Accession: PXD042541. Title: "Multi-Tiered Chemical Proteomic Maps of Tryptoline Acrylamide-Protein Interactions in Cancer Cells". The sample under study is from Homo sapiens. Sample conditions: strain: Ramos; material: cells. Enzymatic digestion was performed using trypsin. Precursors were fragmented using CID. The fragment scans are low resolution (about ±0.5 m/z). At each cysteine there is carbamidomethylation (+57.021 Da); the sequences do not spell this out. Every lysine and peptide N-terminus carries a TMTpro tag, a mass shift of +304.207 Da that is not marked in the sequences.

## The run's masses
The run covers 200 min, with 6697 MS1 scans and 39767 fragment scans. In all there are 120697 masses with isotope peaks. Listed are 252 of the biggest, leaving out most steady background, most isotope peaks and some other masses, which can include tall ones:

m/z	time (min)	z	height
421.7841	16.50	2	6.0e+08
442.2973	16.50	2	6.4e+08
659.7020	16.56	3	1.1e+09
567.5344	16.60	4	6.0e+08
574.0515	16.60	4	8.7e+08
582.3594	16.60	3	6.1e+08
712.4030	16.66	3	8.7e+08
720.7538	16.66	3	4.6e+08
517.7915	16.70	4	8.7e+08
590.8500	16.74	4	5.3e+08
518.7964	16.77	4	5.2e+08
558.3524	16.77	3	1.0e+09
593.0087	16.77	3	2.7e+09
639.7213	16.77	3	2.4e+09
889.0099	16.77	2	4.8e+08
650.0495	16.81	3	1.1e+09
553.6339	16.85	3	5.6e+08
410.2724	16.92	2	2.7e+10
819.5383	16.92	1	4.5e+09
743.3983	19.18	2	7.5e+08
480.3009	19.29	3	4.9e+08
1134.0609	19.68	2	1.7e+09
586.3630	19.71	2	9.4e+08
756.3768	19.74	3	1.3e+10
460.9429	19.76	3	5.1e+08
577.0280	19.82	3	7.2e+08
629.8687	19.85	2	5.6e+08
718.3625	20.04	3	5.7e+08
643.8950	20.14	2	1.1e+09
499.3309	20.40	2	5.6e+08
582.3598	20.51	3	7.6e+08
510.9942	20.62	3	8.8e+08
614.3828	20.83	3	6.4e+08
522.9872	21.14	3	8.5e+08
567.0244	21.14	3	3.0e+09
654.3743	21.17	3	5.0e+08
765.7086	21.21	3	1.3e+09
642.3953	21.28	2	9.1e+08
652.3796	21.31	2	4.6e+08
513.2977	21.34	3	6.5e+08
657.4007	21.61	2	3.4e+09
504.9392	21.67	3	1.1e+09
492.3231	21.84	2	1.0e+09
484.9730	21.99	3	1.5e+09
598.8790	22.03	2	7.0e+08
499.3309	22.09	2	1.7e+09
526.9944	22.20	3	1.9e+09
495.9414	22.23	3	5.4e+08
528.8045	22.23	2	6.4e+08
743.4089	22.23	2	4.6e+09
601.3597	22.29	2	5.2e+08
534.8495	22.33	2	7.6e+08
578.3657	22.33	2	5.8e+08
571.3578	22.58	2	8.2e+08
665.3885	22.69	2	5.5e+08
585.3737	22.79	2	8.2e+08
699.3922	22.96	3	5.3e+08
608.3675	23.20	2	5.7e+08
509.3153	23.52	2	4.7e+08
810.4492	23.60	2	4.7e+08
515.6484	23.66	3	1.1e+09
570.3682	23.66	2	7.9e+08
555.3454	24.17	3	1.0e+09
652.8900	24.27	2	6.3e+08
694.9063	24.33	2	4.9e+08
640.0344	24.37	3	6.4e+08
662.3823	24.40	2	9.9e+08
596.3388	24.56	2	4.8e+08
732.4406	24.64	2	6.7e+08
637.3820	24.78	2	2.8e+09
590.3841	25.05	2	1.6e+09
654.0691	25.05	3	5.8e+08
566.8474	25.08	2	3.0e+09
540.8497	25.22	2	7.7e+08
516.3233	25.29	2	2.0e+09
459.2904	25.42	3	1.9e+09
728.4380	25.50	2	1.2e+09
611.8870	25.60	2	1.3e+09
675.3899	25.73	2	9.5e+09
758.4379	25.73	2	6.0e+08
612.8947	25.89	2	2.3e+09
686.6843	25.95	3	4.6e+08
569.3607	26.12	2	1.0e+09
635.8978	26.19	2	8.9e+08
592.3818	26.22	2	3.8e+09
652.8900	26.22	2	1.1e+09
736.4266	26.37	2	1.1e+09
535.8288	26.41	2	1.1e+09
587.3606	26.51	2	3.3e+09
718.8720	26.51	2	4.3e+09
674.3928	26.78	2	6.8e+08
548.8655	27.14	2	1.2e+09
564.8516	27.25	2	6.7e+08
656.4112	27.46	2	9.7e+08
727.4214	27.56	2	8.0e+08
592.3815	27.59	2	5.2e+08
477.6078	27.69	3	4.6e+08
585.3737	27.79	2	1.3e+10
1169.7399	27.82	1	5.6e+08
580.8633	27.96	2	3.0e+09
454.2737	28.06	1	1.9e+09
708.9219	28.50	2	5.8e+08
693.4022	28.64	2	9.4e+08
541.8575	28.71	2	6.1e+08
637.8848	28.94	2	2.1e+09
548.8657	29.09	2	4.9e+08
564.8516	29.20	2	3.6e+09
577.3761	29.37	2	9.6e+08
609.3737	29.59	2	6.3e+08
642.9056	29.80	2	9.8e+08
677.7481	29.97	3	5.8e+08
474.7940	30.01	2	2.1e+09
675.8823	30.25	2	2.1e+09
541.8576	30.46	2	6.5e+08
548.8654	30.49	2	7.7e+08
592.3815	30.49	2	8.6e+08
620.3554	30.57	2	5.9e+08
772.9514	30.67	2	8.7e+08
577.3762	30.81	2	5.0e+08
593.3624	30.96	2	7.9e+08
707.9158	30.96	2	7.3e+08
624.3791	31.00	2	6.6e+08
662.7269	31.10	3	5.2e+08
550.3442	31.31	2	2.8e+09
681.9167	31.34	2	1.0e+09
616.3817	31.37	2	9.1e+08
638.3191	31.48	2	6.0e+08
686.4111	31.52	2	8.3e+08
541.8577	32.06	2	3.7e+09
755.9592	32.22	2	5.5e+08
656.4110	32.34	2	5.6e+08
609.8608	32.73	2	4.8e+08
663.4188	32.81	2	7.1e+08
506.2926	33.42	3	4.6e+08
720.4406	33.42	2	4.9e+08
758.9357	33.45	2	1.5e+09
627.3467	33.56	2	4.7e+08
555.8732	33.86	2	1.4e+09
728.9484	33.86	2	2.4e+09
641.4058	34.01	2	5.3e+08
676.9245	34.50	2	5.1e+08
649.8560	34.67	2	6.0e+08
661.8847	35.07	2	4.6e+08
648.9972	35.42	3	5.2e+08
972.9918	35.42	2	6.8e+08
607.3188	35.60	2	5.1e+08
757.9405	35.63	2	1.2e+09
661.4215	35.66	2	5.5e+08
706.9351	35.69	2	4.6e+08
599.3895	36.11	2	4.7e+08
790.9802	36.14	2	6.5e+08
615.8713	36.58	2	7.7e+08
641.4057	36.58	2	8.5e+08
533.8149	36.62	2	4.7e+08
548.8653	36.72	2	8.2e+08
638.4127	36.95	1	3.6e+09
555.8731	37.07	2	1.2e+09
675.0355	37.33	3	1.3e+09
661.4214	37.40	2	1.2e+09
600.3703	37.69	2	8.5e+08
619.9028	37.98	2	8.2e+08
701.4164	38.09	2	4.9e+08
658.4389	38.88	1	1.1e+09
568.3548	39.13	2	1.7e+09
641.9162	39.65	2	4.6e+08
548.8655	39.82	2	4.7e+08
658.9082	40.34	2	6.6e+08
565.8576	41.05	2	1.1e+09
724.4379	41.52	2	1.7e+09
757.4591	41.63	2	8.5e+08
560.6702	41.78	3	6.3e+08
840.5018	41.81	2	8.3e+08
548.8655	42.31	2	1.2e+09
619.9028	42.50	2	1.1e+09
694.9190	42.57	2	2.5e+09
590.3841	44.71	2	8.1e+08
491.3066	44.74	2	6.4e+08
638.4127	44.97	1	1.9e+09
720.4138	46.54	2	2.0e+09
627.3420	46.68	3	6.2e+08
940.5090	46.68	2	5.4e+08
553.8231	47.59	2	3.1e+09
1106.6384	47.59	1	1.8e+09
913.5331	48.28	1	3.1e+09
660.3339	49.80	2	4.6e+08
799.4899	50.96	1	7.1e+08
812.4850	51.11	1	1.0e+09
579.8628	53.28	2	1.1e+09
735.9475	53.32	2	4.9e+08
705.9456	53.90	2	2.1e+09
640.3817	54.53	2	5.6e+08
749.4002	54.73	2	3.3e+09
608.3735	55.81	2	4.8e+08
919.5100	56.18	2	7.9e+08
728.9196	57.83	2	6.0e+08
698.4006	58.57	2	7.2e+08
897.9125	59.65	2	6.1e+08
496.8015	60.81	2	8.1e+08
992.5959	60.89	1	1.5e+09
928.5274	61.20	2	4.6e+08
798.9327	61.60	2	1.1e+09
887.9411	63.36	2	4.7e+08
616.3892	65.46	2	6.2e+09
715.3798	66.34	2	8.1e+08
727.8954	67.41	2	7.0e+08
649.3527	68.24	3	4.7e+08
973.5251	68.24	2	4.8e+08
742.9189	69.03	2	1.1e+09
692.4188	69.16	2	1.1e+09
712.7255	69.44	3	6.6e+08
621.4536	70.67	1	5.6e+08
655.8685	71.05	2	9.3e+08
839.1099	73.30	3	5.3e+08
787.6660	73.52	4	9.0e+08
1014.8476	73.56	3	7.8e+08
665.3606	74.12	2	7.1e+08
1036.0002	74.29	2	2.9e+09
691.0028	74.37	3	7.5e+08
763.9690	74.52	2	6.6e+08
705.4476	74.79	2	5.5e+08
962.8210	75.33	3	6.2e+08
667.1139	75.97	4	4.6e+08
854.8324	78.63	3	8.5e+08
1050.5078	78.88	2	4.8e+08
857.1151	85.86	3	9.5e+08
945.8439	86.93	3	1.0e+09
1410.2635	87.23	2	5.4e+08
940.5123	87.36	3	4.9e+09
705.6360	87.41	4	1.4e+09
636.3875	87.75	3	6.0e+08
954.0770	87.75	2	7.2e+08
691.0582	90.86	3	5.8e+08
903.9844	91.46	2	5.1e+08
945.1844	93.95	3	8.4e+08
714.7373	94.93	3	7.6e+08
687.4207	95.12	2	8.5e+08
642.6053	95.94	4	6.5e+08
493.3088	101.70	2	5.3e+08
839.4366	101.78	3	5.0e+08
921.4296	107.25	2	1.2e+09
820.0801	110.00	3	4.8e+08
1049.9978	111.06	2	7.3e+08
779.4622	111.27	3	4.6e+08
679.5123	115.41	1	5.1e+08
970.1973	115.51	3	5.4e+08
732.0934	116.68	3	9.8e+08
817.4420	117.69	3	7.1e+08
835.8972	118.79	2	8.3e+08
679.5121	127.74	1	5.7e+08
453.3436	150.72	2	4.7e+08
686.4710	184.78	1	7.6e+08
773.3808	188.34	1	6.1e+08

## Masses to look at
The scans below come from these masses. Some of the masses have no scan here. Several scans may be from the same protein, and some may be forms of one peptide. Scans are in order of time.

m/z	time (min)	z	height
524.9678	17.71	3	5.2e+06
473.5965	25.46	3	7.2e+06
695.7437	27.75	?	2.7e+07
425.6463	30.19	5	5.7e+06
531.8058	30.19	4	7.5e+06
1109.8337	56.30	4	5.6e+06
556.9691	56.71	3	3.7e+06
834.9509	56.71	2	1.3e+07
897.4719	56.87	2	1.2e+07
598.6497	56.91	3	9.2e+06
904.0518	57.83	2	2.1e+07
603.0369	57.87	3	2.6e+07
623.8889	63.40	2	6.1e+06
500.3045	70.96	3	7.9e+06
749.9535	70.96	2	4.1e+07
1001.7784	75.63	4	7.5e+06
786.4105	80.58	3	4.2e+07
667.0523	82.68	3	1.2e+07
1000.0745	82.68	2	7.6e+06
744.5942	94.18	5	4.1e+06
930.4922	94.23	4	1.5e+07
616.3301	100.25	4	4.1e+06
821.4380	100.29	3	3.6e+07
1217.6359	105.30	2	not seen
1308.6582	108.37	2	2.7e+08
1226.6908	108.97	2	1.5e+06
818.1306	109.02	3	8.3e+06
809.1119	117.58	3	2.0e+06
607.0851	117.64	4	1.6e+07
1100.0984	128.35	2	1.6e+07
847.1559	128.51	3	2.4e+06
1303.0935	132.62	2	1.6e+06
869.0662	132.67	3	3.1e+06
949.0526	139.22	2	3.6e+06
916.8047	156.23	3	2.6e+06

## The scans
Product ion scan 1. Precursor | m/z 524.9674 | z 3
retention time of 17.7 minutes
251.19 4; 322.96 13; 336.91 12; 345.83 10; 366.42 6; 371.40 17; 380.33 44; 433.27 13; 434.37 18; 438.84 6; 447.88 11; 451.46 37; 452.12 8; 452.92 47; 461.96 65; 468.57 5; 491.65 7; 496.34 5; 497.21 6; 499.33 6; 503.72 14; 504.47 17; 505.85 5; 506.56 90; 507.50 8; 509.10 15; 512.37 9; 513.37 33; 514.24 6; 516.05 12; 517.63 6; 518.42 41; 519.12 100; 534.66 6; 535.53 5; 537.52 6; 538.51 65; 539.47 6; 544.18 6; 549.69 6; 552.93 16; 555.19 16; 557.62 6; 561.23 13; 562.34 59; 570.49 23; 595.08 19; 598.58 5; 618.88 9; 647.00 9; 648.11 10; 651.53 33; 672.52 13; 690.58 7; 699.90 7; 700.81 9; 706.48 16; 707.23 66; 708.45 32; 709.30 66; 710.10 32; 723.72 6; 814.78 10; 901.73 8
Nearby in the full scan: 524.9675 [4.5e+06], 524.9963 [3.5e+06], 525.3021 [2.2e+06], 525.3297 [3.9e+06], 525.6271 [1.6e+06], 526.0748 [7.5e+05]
Match: ETHSYLSK (confidence 90%)
Peak identities: y1 = 451.46 | y2 = 538.51 | y3 = 651.53 | y4 = 814.78 | y5 = 901.73 | y7(2+) = 570.49 | b1 = 434.37 | b3 = 672.52 | b3(2+) = 336.91 | b4(2+) = 380.33 | b5(2+) = 461.96 | b6(2+) = 518.42 | b4-H2O(2+) = 371.40 | b5-H2O(2+) = 452.92 | b7-H2O(2+) = 552.93 | y2 13C = 539.47

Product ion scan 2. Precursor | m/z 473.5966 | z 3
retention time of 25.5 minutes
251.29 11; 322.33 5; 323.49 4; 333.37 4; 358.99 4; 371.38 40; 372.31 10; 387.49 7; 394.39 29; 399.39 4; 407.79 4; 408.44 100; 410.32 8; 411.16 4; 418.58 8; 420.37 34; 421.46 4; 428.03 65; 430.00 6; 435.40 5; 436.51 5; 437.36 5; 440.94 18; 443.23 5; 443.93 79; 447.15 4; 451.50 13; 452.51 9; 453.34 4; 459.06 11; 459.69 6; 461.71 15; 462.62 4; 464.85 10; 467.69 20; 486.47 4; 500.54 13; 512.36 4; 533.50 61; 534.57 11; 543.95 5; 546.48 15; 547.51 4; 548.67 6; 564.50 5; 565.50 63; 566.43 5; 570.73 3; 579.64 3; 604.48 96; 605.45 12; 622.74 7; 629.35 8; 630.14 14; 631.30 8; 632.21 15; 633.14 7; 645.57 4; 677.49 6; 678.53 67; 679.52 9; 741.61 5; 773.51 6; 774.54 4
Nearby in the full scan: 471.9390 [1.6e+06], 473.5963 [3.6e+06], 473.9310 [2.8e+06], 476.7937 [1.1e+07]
Match: MELHALSTGR (confidence 99%)
Peak identities: y3 = 333.37 | y4 = 420.37 | y5 = 533.50 | y6 = 604.48 | y7 = 741.61 | y7(2+) = 371.38 | y8(2+) = 428.03 | b2 = 565.50 | b3 = 678.53 | b5(2+) = 443.93 | b6(2+) = 500.54 | b7(2+) = 543.95 | a1 or b4(2+) = 408.44 | precursor-H2O(3+) = 467.69 | y4 13C = 421.46 | y5 13C = 534.57 | b2 13C = 566.43 | y6 13C = 605.45 | b3 13C = 679.52

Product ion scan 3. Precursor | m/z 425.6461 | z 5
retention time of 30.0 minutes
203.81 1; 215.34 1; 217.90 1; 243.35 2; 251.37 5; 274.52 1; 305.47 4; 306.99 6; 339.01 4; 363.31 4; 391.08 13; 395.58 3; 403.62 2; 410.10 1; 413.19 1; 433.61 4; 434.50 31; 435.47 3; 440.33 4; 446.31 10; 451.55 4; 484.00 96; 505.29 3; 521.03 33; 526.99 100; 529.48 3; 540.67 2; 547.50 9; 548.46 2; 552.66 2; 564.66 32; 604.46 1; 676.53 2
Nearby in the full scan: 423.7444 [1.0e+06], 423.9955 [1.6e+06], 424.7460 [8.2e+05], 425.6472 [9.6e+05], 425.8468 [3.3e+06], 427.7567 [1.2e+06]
Match: EIEIQAHLHHPNILR (confidence 85%); or another sequence or form (confidence 15%)
Peak identities: y5(2+) = 306.99 | y11(3+) = 446.31 | y12(3+) = 484.00 | y13(3+) = 526.99 | y14(3+) = 564.66 | b1 = 434.50 | b2 = 547.50 | b2-H2O = 529.48 | b1 13C = 435.47 | b2 13C = 548.46

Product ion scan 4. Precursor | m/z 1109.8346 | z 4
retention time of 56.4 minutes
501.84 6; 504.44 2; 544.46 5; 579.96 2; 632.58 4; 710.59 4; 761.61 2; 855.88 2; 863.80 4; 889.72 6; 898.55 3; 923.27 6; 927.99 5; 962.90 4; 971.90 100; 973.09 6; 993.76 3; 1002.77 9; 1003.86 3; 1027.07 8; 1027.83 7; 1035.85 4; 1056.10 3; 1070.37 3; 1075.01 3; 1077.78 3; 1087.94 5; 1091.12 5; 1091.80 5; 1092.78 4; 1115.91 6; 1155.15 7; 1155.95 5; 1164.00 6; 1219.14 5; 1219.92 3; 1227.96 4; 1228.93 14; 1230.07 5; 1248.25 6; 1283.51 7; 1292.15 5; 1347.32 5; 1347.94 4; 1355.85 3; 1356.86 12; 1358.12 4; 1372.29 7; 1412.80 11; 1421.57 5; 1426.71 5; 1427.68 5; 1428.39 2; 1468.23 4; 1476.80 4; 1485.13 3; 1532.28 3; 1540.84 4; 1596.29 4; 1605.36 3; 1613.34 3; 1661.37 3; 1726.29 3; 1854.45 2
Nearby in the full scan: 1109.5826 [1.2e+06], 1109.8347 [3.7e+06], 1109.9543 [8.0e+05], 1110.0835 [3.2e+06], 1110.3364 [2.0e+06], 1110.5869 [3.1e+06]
Match: AQQEQLLLQKQLQQQQQQPPSQ(+0.98)LCTAPASSHER (confidence 10%); or AQQEQLLLQ(+0.98)KQLQQQQQQPPSQLCTAPASSHER (confidence 10%); or AQQEQLLLQKQLQQ(+0.98)QQQQPPSQLCTAPASSHER (confidence 5%); or AQQEQLLLQKQ(+0.98)LQQQQQQPPSQLCTAPASSHER (confidence 5%); or another sequence or form (confidence 70%)
The peaks do not settle the modification site.
Peak identities (best match): b2 = 504.44 | b3 = 632.58 | b4 = 761.61 | b5 = 889.72 | b6 = 1002.77 | b7 = 1115.91 | b9 = 1356.86 | b8 or y11 = 1228.93 | b6 13C = 1003.86

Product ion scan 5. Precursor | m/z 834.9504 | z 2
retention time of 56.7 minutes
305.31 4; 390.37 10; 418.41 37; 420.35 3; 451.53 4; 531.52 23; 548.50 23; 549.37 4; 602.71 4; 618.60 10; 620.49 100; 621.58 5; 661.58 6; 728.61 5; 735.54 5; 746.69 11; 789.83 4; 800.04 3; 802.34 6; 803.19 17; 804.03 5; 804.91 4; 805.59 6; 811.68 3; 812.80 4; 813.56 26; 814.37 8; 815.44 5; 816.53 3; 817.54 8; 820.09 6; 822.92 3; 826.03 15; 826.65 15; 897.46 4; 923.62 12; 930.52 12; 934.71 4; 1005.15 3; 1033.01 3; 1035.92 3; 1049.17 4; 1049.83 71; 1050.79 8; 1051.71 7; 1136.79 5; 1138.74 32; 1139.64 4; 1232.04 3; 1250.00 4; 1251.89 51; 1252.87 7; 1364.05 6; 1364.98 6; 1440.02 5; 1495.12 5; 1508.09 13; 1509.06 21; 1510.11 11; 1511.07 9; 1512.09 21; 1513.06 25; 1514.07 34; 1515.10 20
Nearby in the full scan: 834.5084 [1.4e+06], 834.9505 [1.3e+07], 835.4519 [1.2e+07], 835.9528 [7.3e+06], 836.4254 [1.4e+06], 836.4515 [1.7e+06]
Match: ILSQSTDSLNMR (confidence 99%)
Peak identities: y3 = 420.35 | y5 = 620.49 | y6 = 735.54 | y8 = 923.62 | y10 = 1138.74 | y11 = 1251.89 | b1 = 418.41 | b2 = 531.52 | b3 = 618.60 | b4 = 746.69 | b6 = 934.71 | b7 = 1049.83 | b8 = 1136.79 | b9 = 1250.00 | b10 = 1364.05 | b4-H2O = 728.61 | a1 = 390.37 | a5 = 805.59 | precursor-H2O(2+) = 826.03 | y5 13C = 621.58 | b7 13C = 1050.79 | y10 13C = 1139.64 | y11 13C = 1252.87 | b10 13C = 1364.98

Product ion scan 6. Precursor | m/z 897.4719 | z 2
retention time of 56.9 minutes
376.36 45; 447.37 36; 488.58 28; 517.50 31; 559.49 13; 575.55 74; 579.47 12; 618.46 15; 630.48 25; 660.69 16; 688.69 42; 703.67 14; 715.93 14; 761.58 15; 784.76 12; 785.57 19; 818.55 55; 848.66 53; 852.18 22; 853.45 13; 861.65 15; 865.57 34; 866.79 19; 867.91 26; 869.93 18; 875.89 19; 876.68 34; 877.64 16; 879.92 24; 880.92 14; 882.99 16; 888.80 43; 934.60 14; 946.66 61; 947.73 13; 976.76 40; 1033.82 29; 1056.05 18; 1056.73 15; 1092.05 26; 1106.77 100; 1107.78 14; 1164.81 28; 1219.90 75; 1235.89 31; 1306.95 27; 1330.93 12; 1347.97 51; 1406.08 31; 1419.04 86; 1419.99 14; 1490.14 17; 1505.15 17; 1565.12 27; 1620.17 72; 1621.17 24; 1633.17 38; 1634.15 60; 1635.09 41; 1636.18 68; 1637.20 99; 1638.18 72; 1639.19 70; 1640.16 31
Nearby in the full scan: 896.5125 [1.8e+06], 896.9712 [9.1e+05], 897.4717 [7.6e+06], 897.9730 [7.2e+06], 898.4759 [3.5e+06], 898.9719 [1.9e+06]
Match: AAQLCGAGMAAVVDR (confidence 99%)
Peak identities: y4 = 488.58 | y5 = 559.49 | y6 = 630.48 | y7 = 761.58 | y8 = 818.55 | y10 = 946.66 | y11 = 1106.77 | y12 = 1219.90 | y13 = 1347.97 | y14 = 1419.04 | b1 = 376.36 | b2 = 447.37 | b3 = 575.55 | b4 = 688.69 | b5 = 848.66 | b7 = 976.76 | b8 = 1033.82 | b9 = 1164.81 | b10 = 1235.89 | b11 = 1306.95 | b12 = 1406.08 | b13 = 1505.15 | b14 = 1620.17 | y13-NH3 = 1330.93 | a4 = 660.69 | precursor-H2O(2+) = 888.80 | y10 13C = 947.73 | y11 13C = 1107.78 | y14 13C = 1419.99 | b14 13C = 1621.17

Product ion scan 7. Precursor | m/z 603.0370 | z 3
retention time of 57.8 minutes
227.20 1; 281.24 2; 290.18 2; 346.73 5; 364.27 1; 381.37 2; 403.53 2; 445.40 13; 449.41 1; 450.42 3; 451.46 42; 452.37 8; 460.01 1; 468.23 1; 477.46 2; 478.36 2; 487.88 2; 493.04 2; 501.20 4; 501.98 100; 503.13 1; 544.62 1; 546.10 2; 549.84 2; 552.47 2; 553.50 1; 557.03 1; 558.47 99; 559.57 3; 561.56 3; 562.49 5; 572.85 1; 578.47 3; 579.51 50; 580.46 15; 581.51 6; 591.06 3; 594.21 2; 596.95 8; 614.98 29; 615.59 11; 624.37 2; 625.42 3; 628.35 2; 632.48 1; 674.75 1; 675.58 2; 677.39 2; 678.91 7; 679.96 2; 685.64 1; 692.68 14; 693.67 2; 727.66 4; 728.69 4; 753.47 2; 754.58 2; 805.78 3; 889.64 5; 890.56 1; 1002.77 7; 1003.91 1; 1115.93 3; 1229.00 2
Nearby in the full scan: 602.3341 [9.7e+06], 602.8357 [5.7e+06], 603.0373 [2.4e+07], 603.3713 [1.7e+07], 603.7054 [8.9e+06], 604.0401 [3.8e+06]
Match: AQQEQLLLQK (confidence 99%)
Peak identities: y1 = 451.46 | y2 = 579.51 | y3 = 692.68 | y4 = 805.78 | b5 = 889.64 | b5(2+) = 445.40 | b6 = 1002.77 | b6(2+) = 501.98 | b7 = 1115.93 | b7(2+) = 558.47 | b8(2+) = 614.98 | y2-H2O = 561.56 | y2-NH3 = 562.49 | y3-NH3 = 675.58 | y1 13C = 452.37 | y2 13C = 580.46 | y3 13C = 693.67 | b5 13C = 890.56 | b6 13C = 1003.91

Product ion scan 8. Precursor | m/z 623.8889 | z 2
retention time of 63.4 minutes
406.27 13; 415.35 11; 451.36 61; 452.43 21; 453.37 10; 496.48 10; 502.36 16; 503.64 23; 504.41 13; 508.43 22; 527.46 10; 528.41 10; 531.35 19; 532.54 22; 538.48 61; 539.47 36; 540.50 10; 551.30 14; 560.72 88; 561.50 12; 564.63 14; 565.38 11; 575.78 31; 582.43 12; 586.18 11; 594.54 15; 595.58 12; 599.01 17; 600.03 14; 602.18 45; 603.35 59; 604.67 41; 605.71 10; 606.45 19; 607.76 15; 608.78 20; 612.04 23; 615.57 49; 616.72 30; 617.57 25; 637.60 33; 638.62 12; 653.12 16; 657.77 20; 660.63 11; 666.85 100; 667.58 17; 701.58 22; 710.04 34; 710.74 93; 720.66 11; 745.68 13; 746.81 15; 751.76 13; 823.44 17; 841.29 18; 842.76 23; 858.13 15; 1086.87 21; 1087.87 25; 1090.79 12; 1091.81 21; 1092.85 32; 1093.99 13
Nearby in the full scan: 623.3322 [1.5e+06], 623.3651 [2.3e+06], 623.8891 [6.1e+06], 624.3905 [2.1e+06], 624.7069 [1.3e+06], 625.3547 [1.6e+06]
Match: not identified

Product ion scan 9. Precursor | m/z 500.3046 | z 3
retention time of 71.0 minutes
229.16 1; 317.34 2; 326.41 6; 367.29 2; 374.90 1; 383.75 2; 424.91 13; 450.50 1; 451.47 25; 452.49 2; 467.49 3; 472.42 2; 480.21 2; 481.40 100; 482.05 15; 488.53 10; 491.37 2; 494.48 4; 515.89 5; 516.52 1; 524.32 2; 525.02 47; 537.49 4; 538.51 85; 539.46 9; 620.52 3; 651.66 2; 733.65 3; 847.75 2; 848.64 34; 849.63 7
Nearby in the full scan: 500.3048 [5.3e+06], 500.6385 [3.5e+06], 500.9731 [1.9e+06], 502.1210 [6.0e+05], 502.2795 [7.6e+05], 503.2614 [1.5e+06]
Match: SLDLDISK (confidence 99%)
Peak identities: y1 = 451.47 | y2 = 538.51 | y3 = 651.66 | y3(2+) = 326.41 | b3 = 620.52 | b4 = 733.65 | b5 = 848.64 | b5(2+) = 424.91 | b6(2+) = 481.40 | b7(2+) = 525.02 | b7-H2O(2+) = 515.89 | precursor-H2O(3+) = 494.48 | y1 13C = 452.49 | y2 13C = 539.46 | b5 13C = 849.63

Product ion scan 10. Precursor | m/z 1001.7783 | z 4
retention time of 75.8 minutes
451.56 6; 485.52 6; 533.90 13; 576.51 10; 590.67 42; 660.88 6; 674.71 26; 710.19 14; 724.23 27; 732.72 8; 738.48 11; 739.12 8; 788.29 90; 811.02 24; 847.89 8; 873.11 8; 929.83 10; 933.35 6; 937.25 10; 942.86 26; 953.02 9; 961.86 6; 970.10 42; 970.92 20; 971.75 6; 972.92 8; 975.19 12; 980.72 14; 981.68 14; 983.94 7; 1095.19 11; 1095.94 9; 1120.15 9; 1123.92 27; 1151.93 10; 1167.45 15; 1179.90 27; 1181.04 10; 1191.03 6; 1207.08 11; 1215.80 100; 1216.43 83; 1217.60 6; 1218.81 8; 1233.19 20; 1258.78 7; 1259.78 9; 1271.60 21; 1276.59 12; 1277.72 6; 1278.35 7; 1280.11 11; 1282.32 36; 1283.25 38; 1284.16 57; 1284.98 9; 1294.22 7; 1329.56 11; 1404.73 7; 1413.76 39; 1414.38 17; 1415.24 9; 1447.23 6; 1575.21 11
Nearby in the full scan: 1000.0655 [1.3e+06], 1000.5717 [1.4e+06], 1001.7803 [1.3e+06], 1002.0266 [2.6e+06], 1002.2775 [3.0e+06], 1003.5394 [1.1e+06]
Match: ERGPPQPLPAVQPSGPINMEETRPEGSYFSK (confidence 99%)
Peak identities: y1 = 451.56 | y8 = 1218.81 | y10(2+) = 738.48 | y13(2+) = 933.35 | y16(2+) = 1095.19 | y17(2+) = 1123.92 | y18(2+) = 1167.45 | y19(2+) = 1215.80 | y19(3+) = 811.02 | y20(2+) = 1280.11 | y21(2+) = 1329.56 | y23(3+) = 942.86 | y28(3+) = 1120.15 | b6(2+) = 485.52 | b7(2+) = 533.90 | b8 = 1179.90 | b10(2+) = 674.71 | b11 = 1447.23 | b11(2+) = 724.23 | b12 = 1575.21 | b12(2+) = 788.29 | b23(3+) = 929.83 | b9-H2O = 1258.78 | b9-NH3 = 1259.78 | a8 = 1151.93 | b2 or b8(2+) = 590.67 | b8 13C = 1181.04

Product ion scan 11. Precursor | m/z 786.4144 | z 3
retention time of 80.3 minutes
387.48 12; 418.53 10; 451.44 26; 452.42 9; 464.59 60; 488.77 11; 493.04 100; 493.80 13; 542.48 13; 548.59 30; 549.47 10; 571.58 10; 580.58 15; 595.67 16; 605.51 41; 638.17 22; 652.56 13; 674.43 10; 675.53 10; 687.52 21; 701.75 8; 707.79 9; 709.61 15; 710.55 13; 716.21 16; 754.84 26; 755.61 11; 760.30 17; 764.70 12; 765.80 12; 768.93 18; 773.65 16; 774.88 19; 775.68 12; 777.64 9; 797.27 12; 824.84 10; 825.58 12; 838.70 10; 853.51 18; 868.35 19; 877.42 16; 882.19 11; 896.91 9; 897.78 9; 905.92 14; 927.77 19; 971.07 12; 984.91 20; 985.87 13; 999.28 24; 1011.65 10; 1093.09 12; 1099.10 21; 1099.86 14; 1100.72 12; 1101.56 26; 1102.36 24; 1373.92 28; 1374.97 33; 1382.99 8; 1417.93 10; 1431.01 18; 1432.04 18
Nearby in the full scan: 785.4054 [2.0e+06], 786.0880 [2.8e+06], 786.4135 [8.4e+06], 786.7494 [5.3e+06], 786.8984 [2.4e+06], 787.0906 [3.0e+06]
Match: FAFSSEDEGVGPGPAGPK (confidence 90%)
Peak identities: y1 = 451.44 | y2 = 548.59 | y3 = 605.51 | y5 = 773.65 | y5(2+) = 387.48 | y7 = 927.77 | y7(2+) = 464.59 | y8 = 984.91 | y8(2+) = 493.04 | y9(2+) = 542.48 | b9(2+) = 638.17 | b10 = 1373.92 | b10(2+) = 687.52 | b11 = 1431.01 | b11(2+) = 716.21 | b12(2+) = 764.70 | b15(2+) = 877.42 | b16(2+) = 905.92 | b3-H2O = 652.56 | b15-H2O(2+) = 868.35 | y2 13C = 549.47 | y8 13C = 985.87 | b11 13C = 1432.04

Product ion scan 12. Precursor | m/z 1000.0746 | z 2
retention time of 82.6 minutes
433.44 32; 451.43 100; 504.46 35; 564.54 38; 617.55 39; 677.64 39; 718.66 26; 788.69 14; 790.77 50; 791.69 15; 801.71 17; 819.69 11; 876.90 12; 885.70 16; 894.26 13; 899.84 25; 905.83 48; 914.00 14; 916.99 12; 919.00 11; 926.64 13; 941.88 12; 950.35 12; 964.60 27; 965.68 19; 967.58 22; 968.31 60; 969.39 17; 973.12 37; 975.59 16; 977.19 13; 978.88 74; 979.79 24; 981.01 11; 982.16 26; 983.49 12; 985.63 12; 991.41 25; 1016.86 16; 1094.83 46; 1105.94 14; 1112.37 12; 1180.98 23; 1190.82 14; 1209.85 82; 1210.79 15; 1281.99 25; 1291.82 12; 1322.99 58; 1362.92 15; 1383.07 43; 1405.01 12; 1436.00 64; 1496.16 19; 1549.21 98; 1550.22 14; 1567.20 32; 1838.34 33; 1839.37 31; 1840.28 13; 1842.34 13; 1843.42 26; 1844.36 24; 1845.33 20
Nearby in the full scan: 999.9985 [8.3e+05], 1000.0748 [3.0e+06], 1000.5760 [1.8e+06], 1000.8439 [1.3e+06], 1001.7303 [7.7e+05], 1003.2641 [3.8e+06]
Match: QALTTCDDILIK (confidence 99%)
Peak identities: y1 = 451.43 | y2 = 564.54 | y3 = 677.64 | y4 = 790.77 | y5 = 905.83 | y7 = 1180.98 | y8 = 1281.99 | y9 = 1383.07 | y10 = 1496.16 | y11 = 1567.20 | b1 = 433.44 | b2 = 504.46 | b3 = 617.55 | b4 = 718.66 | b5 = 819.69 | b7 = 1094.83 | b8 = 1209.85 | b9 = 1322.99 | b10 = 1436.00 | b11 = 1549.21 | b5-H2O = 801.71 | precursor-H2O(2+) = 991.41 | b8 13C = 1210.79 | b11 13C = 1550.22

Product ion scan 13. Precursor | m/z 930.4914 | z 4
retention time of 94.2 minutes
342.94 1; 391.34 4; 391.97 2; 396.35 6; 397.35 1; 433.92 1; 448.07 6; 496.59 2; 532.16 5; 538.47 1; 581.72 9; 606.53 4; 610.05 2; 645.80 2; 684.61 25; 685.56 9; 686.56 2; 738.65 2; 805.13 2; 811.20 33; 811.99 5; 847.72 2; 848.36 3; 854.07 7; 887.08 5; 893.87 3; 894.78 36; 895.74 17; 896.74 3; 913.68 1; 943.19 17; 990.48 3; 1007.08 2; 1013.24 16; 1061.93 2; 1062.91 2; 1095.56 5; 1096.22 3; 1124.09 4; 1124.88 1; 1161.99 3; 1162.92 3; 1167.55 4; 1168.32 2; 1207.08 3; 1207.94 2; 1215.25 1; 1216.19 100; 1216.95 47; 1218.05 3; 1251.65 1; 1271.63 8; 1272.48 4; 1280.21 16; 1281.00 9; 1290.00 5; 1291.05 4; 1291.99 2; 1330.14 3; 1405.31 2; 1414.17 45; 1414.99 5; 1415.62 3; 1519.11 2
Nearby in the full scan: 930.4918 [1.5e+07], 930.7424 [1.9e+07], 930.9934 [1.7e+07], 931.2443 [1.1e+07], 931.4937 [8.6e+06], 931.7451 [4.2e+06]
Relative to scan 10, the neutral mass is about 285.15 Da lighter. Recurring here: scan 10's y18(2+) and y19(3+). Moved by the same mass, divided by the ion's charge: that scan's b8 to 894.78 (b6 here), b11 to 1161.99 (b9 here), b11(2+) to 581.72 (b9(2+) here), b12 to 1290.00 (b10 here).
Match: GPPQPLPAVQPSGPINMEETRPEGSYFSK (confidence 90%)
Peak identities: y14(2+) = 990.48 | y18(2+) = 1167.55 | y19(3+) = 811.20 | b4 = 684.61 | b6 = 894.78 | b9 = 1161.99 | b9(2+) = 581.72 | b10 = 1290.00 | b6 13C = 895.74 | b10 13C = 1291.05

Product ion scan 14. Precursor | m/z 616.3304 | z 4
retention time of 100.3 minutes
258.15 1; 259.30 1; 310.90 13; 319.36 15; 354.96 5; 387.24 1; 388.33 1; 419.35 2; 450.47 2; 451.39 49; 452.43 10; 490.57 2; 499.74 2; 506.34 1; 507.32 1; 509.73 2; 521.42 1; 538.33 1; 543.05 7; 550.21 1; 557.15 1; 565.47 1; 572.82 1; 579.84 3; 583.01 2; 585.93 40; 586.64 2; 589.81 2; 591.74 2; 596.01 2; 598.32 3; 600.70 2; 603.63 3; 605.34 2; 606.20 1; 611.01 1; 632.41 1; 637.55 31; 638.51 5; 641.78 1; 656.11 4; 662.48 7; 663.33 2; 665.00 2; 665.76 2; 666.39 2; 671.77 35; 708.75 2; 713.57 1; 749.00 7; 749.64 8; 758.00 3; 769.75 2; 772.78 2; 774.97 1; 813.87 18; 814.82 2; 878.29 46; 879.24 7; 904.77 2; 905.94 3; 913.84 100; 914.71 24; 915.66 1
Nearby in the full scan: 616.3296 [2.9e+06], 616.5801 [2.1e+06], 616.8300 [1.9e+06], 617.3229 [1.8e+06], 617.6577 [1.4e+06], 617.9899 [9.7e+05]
Match: DLNWIHVQDAEEAWK (confidence 99%)
Peak identities: y1 = 451.39 | y2 = 637.55 | y2(2+) = 319.36 | y3(2+) = 354.96 | b8(2+) = 656.11 | b10(2+) = 749.00 | b11(2+) = 813.87 | b12(2+) = 878.29 | b13(2+) = 913.84 | y1 13C = 452.43 | y2 13C = 638.51

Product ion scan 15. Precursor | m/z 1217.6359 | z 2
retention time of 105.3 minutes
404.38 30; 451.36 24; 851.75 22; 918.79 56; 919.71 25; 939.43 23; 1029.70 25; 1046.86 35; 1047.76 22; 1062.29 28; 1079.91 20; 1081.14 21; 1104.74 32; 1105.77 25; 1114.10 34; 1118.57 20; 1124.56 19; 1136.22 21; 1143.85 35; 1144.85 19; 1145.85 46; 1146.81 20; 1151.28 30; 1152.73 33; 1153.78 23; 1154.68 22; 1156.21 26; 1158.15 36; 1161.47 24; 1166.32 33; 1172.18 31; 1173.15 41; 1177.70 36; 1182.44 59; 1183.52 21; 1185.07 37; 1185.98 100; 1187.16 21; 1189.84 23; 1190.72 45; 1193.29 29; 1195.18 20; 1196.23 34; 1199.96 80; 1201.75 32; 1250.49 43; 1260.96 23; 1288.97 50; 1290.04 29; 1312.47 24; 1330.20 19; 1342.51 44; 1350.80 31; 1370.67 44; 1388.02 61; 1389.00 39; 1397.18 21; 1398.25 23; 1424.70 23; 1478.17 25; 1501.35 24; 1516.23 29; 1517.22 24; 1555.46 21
Match: unassigned

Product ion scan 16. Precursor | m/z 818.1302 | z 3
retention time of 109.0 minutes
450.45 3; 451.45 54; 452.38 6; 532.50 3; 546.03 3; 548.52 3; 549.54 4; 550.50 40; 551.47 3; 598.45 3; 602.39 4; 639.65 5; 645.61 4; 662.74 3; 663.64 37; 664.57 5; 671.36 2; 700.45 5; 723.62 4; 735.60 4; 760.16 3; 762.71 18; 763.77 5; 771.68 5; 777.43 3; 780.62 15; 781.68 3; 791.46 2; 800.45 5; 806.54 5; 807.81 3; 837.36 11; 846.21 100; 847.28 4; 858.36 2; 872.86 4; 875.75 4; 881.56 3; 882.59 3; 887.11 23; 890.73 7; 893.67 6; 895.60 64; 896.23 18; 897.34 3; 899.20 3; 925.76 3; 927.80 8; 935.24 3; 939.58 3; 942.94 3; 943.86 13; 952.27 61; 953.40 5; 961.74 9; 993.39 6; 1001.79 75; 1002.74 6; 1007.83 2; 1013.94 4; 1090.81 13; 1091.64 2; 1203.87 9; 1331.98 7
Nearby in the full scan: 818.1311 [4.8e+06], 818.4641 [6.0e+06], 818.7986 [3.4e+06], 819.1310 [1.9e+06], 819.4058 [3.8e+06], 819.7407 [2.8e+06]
Match: QDQTLAELQNNMVLVK (confidence 99%)
Peak identities: y1 = 451.45 | y2 = 550.50 | y3 = 663.64 | y4 = 762.71 | y5 = 893.67 | y6 = 1007.83 | b2 = 548.52 | b4 = 777.43 | b5 = 890.73 | b6 = 961.74 | b7 = 1090.81 | b8 = 1203.87 | b9 = 1331.98 | b10(2+) = 723.62 | b11(2+) = 780.62 | b12(2+) = 846.21 | b13(2+) = 895.60 | b14(2+) = 952.27 | b15(2+) = 1001.79 | y3-H2O = 645.61 | y5-H2O = 875.75 | b12-H2O(2+) = 837.36 | y1 13C = 452.38 | y2 13C = 551.47 | y3 13C = 664.57 | y4 13C = 763.77 | b7 13C = 1091.64

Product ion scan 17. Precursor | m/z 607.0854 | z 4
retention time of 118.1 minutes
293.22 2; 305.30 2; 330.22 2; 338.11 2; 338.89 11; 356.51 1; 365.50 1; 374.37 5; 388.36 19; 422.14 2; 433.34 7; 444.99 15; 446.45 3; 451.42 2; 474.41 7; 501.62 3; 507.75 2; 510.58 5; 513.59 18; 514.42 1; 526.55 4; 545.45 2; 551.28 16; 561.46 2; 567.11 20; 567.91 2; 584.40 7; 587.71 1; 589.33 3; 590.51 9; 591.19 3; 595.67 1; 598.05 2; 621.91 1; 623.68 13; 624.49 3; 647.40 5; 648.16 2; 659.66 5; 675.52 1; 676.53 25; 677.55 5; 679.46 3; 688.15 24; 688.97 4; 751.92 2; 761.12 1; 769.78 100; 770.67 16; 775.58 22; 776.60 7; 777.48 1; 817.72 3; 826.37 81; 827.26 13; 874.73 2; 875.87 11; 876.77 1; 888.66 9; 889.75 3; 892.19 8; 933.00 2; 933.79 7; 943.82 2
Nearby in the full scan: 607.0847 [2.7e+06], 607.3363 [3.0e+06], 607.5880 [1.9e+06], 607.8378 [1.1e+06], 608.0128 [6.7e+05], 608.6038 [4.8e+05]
Match: QQDVIYELIQTELHHVR (confidence 99%)
Peak identities: y7(2+) = 446.45 | y8(2+) = 510.58 | y9(2+) = 567.11 | y10(2+) = 623.68 | y11(2+) = 688.15 | y12(2+) = 769.78 | y12(3+) = 513.59 | y13(2+) = 826.37 | y13(3+) = 551.28 | y14(2+) = 875.87 | b1 = 433.34 | b3 = 676.53 | b3(2+) = 338.89 | b4 = 775.58 | b4(2+) = 388.36 | b5 = 888.66 | b5(2+) = 444.99 | b3 13C = 677.55 | b4 13C = 776.60 | b5 13C = 889.75

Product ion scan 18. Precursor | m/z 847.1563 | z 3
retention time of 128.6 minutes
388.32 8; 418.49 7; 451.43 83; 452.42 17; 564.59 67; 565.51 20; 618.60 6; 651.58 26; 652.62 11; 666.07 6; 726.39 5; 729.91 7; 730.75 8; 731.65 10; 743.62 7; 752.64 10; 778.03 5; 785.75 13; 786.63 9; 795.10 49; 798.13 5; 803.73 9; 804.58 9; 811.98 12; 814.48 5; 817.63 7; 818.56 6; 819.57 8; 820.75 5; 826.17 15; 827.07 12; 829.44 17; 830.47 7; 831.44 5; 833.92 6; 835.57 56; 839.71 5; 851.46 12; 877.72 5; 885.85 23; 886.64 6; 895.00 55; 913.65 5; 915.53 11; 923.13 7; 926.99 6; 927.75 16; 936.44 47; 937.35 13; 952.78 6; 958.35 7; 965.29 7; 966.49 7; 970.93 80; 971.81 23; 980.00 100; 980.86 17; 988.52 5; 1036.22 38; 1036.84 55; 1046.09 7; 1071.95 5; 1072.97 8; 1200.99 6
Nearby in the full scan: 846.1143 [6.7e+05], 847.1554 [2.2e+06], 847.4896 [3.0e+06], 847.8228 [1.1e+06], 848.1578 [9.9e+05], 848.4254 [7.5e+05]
Match: LSLLNGGLQEEELSTSLK (confidence 99%)
Peak identities: y1 = 451.43 | y2 = 564.59 | y3 = 651.58 | y4 = 752.64 | y5 = 839.71 | y12(2+) = 819.57 | b1 = 418.49 | b3 = 618.60 | b4 = 731.65 | b8 = 1072.97 | b9 = 1200.99 | b13(2+) = 851.46 | b12-H2O(2+) = 785.75 | b15-H2O(2+) = 936.44 | b16-H2O(2+) = 980.00 | b17-H2O(2+) = 1036.22 | b14-H2O(2+) or b6-NH3 = 885.85 | y1 13C = 452.42 | y2 13C = 565.51 | y3 13C = 652.62

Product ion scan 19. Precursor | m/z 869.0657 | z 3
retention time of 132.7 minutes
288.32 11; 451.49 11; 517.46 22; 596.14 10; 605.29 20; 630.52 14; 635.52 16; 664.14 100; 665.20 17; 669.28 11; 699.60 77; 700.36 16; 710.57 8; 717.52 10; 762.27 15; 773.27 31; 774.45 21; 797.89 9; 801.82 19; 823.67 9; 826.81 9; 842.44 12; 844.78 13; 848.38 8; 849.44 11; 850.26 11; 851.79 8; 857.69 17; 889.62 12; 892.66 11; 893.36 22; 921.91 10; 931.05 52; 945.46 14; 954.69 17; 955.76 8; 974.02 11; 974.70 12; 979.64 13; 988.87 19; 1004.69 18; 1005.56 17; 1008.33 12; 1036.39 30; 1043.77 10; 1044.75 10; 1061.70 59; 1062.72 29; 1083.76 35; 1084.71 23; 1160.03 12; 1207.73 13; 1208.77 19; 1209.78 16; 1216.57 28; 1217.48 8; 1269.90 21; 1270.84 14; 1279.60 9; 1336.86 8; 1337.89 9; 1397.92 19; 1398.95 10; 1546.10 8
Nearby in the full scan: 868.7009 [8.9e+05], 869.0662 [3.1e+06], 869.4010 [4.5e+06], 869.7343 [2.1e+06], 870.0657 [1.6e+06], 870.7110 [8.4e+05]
Match: MCINMEWGAFGDDGSLNDIR (confidence 99%)
Peak identities: y2 = 288.32 | y4 = 517.46 | y5 = 630.52 | y6 = 717.52 | y8 = 889.62 | y9 = 1004.69 | y10 = 1061.70 | y11 = 1208.77 | y13 = 1336.86 | y13(2+) = 669.28 | y14(2+) = 762.27 | y15(2+) = 826.81 | b4 = 823.67 | b5 = 954.69 | b6 = 1083.76 | b7 = 1269.90 | b8(2+) = 664.14 | b9 = 1397.92 | b10(2+) = 773.27 | b11(2+) = 801.82 | b15(2+) = 988.87 | y11-H2O(2+) = 596.14 | b12-H2O(2+) = 850.26 | b15-H2O(2+) = 979.64 | b16-H2O(2+) = 1036.39 | y6-H2O or b9(2+) = 699.60 | b5 13C = 955.76 | y10 13C = 1062.72 | b6 13C = 1084.71 | y11 13C = 1209.78 | b7 13C = 1270.84 | b9 13C = 1398.95

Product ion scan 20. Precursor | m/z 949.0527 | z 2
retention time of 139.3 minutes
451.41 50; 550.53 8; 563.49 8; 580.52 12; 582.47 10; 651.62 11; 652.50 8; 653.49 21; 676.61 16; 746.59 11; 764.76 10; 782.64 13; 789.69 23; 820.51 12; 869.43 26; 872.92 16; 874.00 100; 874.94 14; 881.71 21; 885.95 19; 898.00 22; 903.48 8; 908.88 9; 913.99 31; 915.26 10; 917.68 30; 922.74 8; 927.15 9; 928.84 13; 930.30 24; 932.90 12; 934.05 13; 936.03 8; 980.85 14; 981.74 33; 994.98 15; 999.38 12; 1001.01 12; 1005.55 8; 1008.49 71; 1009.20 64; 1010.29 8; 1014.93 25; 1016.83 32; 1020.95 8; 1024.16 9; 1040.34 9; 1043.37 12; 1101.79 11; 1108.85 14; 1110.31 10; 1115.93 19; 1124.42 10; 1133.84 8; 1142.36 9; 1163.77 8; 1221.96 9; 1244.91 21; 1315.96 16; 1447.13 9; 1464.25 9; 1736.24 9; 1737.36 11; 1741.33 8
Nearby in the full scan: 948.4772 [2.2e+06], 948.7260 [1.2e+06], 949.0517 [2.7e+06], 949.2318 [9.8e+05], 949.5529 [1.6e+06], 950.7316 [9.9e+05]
Match: EELLQVVEAMK (confidence 99%)
Peak identities: y1 = 451.41 | y2 = 582.47 | y3 = 653.49 | y4 = 782.64 | y5 = 881.71 | y6 = 980.85 | y7 = 1108.85 | y8 = 1221.96 | b2 = 563.49 | b3 = 676.61 | b4 = 789.69 | b5 = 917.68 | b6 = 1016.83 | b7 = 1115.93 | b8 = 1244.91 | b9 = 1315.96

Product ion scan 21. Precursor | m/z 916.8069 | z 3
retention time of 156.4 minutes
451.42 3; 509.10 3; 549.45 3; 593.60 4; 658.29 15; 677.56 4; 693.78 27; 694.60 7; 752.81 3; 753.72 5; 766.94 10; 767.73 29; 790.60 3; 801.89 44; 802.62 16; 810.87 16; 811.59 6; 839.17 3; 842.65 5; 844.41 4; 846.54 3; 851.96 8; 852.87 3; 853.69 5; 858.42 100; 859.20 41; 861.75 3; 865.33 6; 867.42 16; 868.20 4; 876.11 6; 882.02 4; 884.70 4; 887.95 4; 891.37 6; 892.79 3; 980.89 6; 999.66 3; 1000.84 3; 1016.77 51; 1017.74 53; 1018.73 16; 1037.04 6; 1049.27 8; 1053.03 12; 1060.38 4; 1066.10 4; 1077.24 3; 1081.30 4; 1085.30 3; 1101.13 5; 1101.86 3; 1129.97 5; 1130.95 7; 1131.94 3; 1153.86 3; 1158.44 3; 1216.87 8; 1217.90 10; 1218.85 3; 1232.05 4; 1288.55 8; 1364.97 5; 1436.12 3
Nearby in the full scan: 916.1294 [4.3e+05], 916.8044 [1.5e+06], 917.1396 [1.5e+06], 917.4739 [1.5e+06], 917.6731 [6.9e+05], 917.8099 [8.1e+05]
Match: EHEIGEWEAFSLPELQNFLR (confidence 99%)
Peak identities: y4 = 549.45 | y5 = 677.56 | y6 = 790.60 | y8 = 1016.77 | b8(2+) = 658.29 | b9(2+) = 693.78 | b10(2+) = 766.94 | b11(2+) = 810.87 | b12(2+) = 867.42 | b12-H2O(2+) or b12-NH3(2+) = 858.42

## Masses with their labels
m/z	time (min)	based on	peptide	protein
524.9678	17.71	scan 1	ETHSYLSK	RASSF3
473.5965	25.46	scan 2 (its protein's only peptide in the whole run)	MELHALSTGR	PSMB10 (rests on one peptide)
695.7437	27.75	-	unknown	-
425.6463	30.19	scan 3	EIEIQAHLHHPNILR	AURKB
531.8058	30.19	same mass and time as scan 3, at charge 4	EIEIQAHLHHPNILR	AURKB
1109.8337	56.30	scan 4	AQQEQLLLQKQLQQQQQQPPSQ(+0.98)LCTAPASSHER (only a guess)	PALM2AKAP2, if the peptide is right
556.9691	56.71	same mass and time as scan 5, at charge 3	ILSQSTDSLNMR	ARHGEF2
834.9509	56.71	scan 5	ILSQSTDSLNMR	ARHGEF2
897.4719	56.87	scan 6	AAQLCGAGMAAVVDR	HK2
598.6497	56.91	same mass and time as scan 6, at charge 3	AAQLCGAGMAAVVDR	HK2
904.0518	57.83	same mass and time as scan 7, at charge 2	AQQEQLLLQK	PALM2AKAP2
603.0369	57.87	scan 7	AQQEQLLLQK	PALM2AKAP2
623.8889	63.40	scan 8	unknown	-
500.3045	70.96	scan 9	SLDLDISK	ACAA2
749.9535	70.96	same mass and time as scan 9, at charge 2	SLDLDISK	ACAA2
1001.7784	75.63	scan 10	ERGPPQPLPAVQPSGPINMEETRPEGSYFSK	PALM2AKAP2
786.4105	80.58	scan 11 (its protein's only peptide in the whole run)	FAFSSEDEGVGPGPAGPK	MAST3 (rests on one peptide)
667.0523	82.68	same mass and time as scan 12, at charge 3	QALTTCDDILIK	KIF20A
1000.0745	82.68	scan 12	QALTTCDDILIK	KIF20A
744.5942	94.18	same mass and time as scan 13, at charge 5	GPPQPLPAVQPSGPINMEETRPEGSYFSK	PALM2AKAP2
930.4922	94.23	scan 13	GPPQPLPAVQPSGPINMEETRPEGSYFSK	PALM2AKAP2
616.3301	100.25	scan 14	DLNWIHVQDAEEAWK	KIF20A
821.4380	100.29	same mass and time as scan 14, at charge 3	DLNWIHVQDAEEAWK	KIF20A
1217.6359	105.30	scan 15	unknown	-
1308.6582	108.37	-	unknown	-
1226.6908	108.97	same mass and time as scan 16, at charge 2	QDQTLAELQNNMVLVK	KIF20A
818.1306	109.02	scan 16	QDQTLAELQNNMVLVK	KIF20A
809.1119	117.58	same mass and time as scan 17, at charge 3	QQDVIYELIQTELHHVR	ARHGEF2
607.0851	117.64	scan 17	QQDVIYELIQTELHHVR	ARHGEF2
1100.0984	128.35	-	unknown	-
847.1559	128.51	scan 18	LSLLNGGLQEEELSTSLK	KIF20A
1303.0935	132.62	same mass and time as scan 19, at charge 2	MCINMEWGAFGDDGSLNDIR	HK2
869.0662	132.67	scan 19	MCINMEWGAFGDDGSLNDIR	HK2
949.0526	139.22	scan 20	EELLQVVEAMK	KIF20A
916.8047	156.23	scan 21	EHEIGEWEAFSLPELQNFLR	RASSF3

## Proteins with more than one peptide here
- Scans 1 and 21: 2 peptides of Ras association domain-containing protein 3 (RASSF3, Q86WH2). These scans cover residues 44-51 and 184-203 of its 238 residues.
- Scans 5 and 17: 2 peptides of Rho guanine nucleotide exchange factor 2 (ARHGEF2, Q92974). These scans cover residues 170-181 and 236-252 of its 986 residues.
- Scans 6 and 19: 2 peptides of Hexokinase-2 (HK2, P52789). These scans cover residues 255-274 and 830-844 of its 917 residues.
- Scans 7, 10 and 13: 3 peptides of PALM2-AKAP2 fusion protein (PALM2AKAP2, Q9Y2D5). These scans cover residues 504-513 and 884-914 of its 1103 residues. Scan 4 may belong here too.
- Scans 12, 14, 16, 18 and 20: 5 peptides of Kinesin-like protein KIF20A (KIF20A, O95235). These scans cover residues 225-242, 343-357, 561-571 and 773-800 of its 890 residues.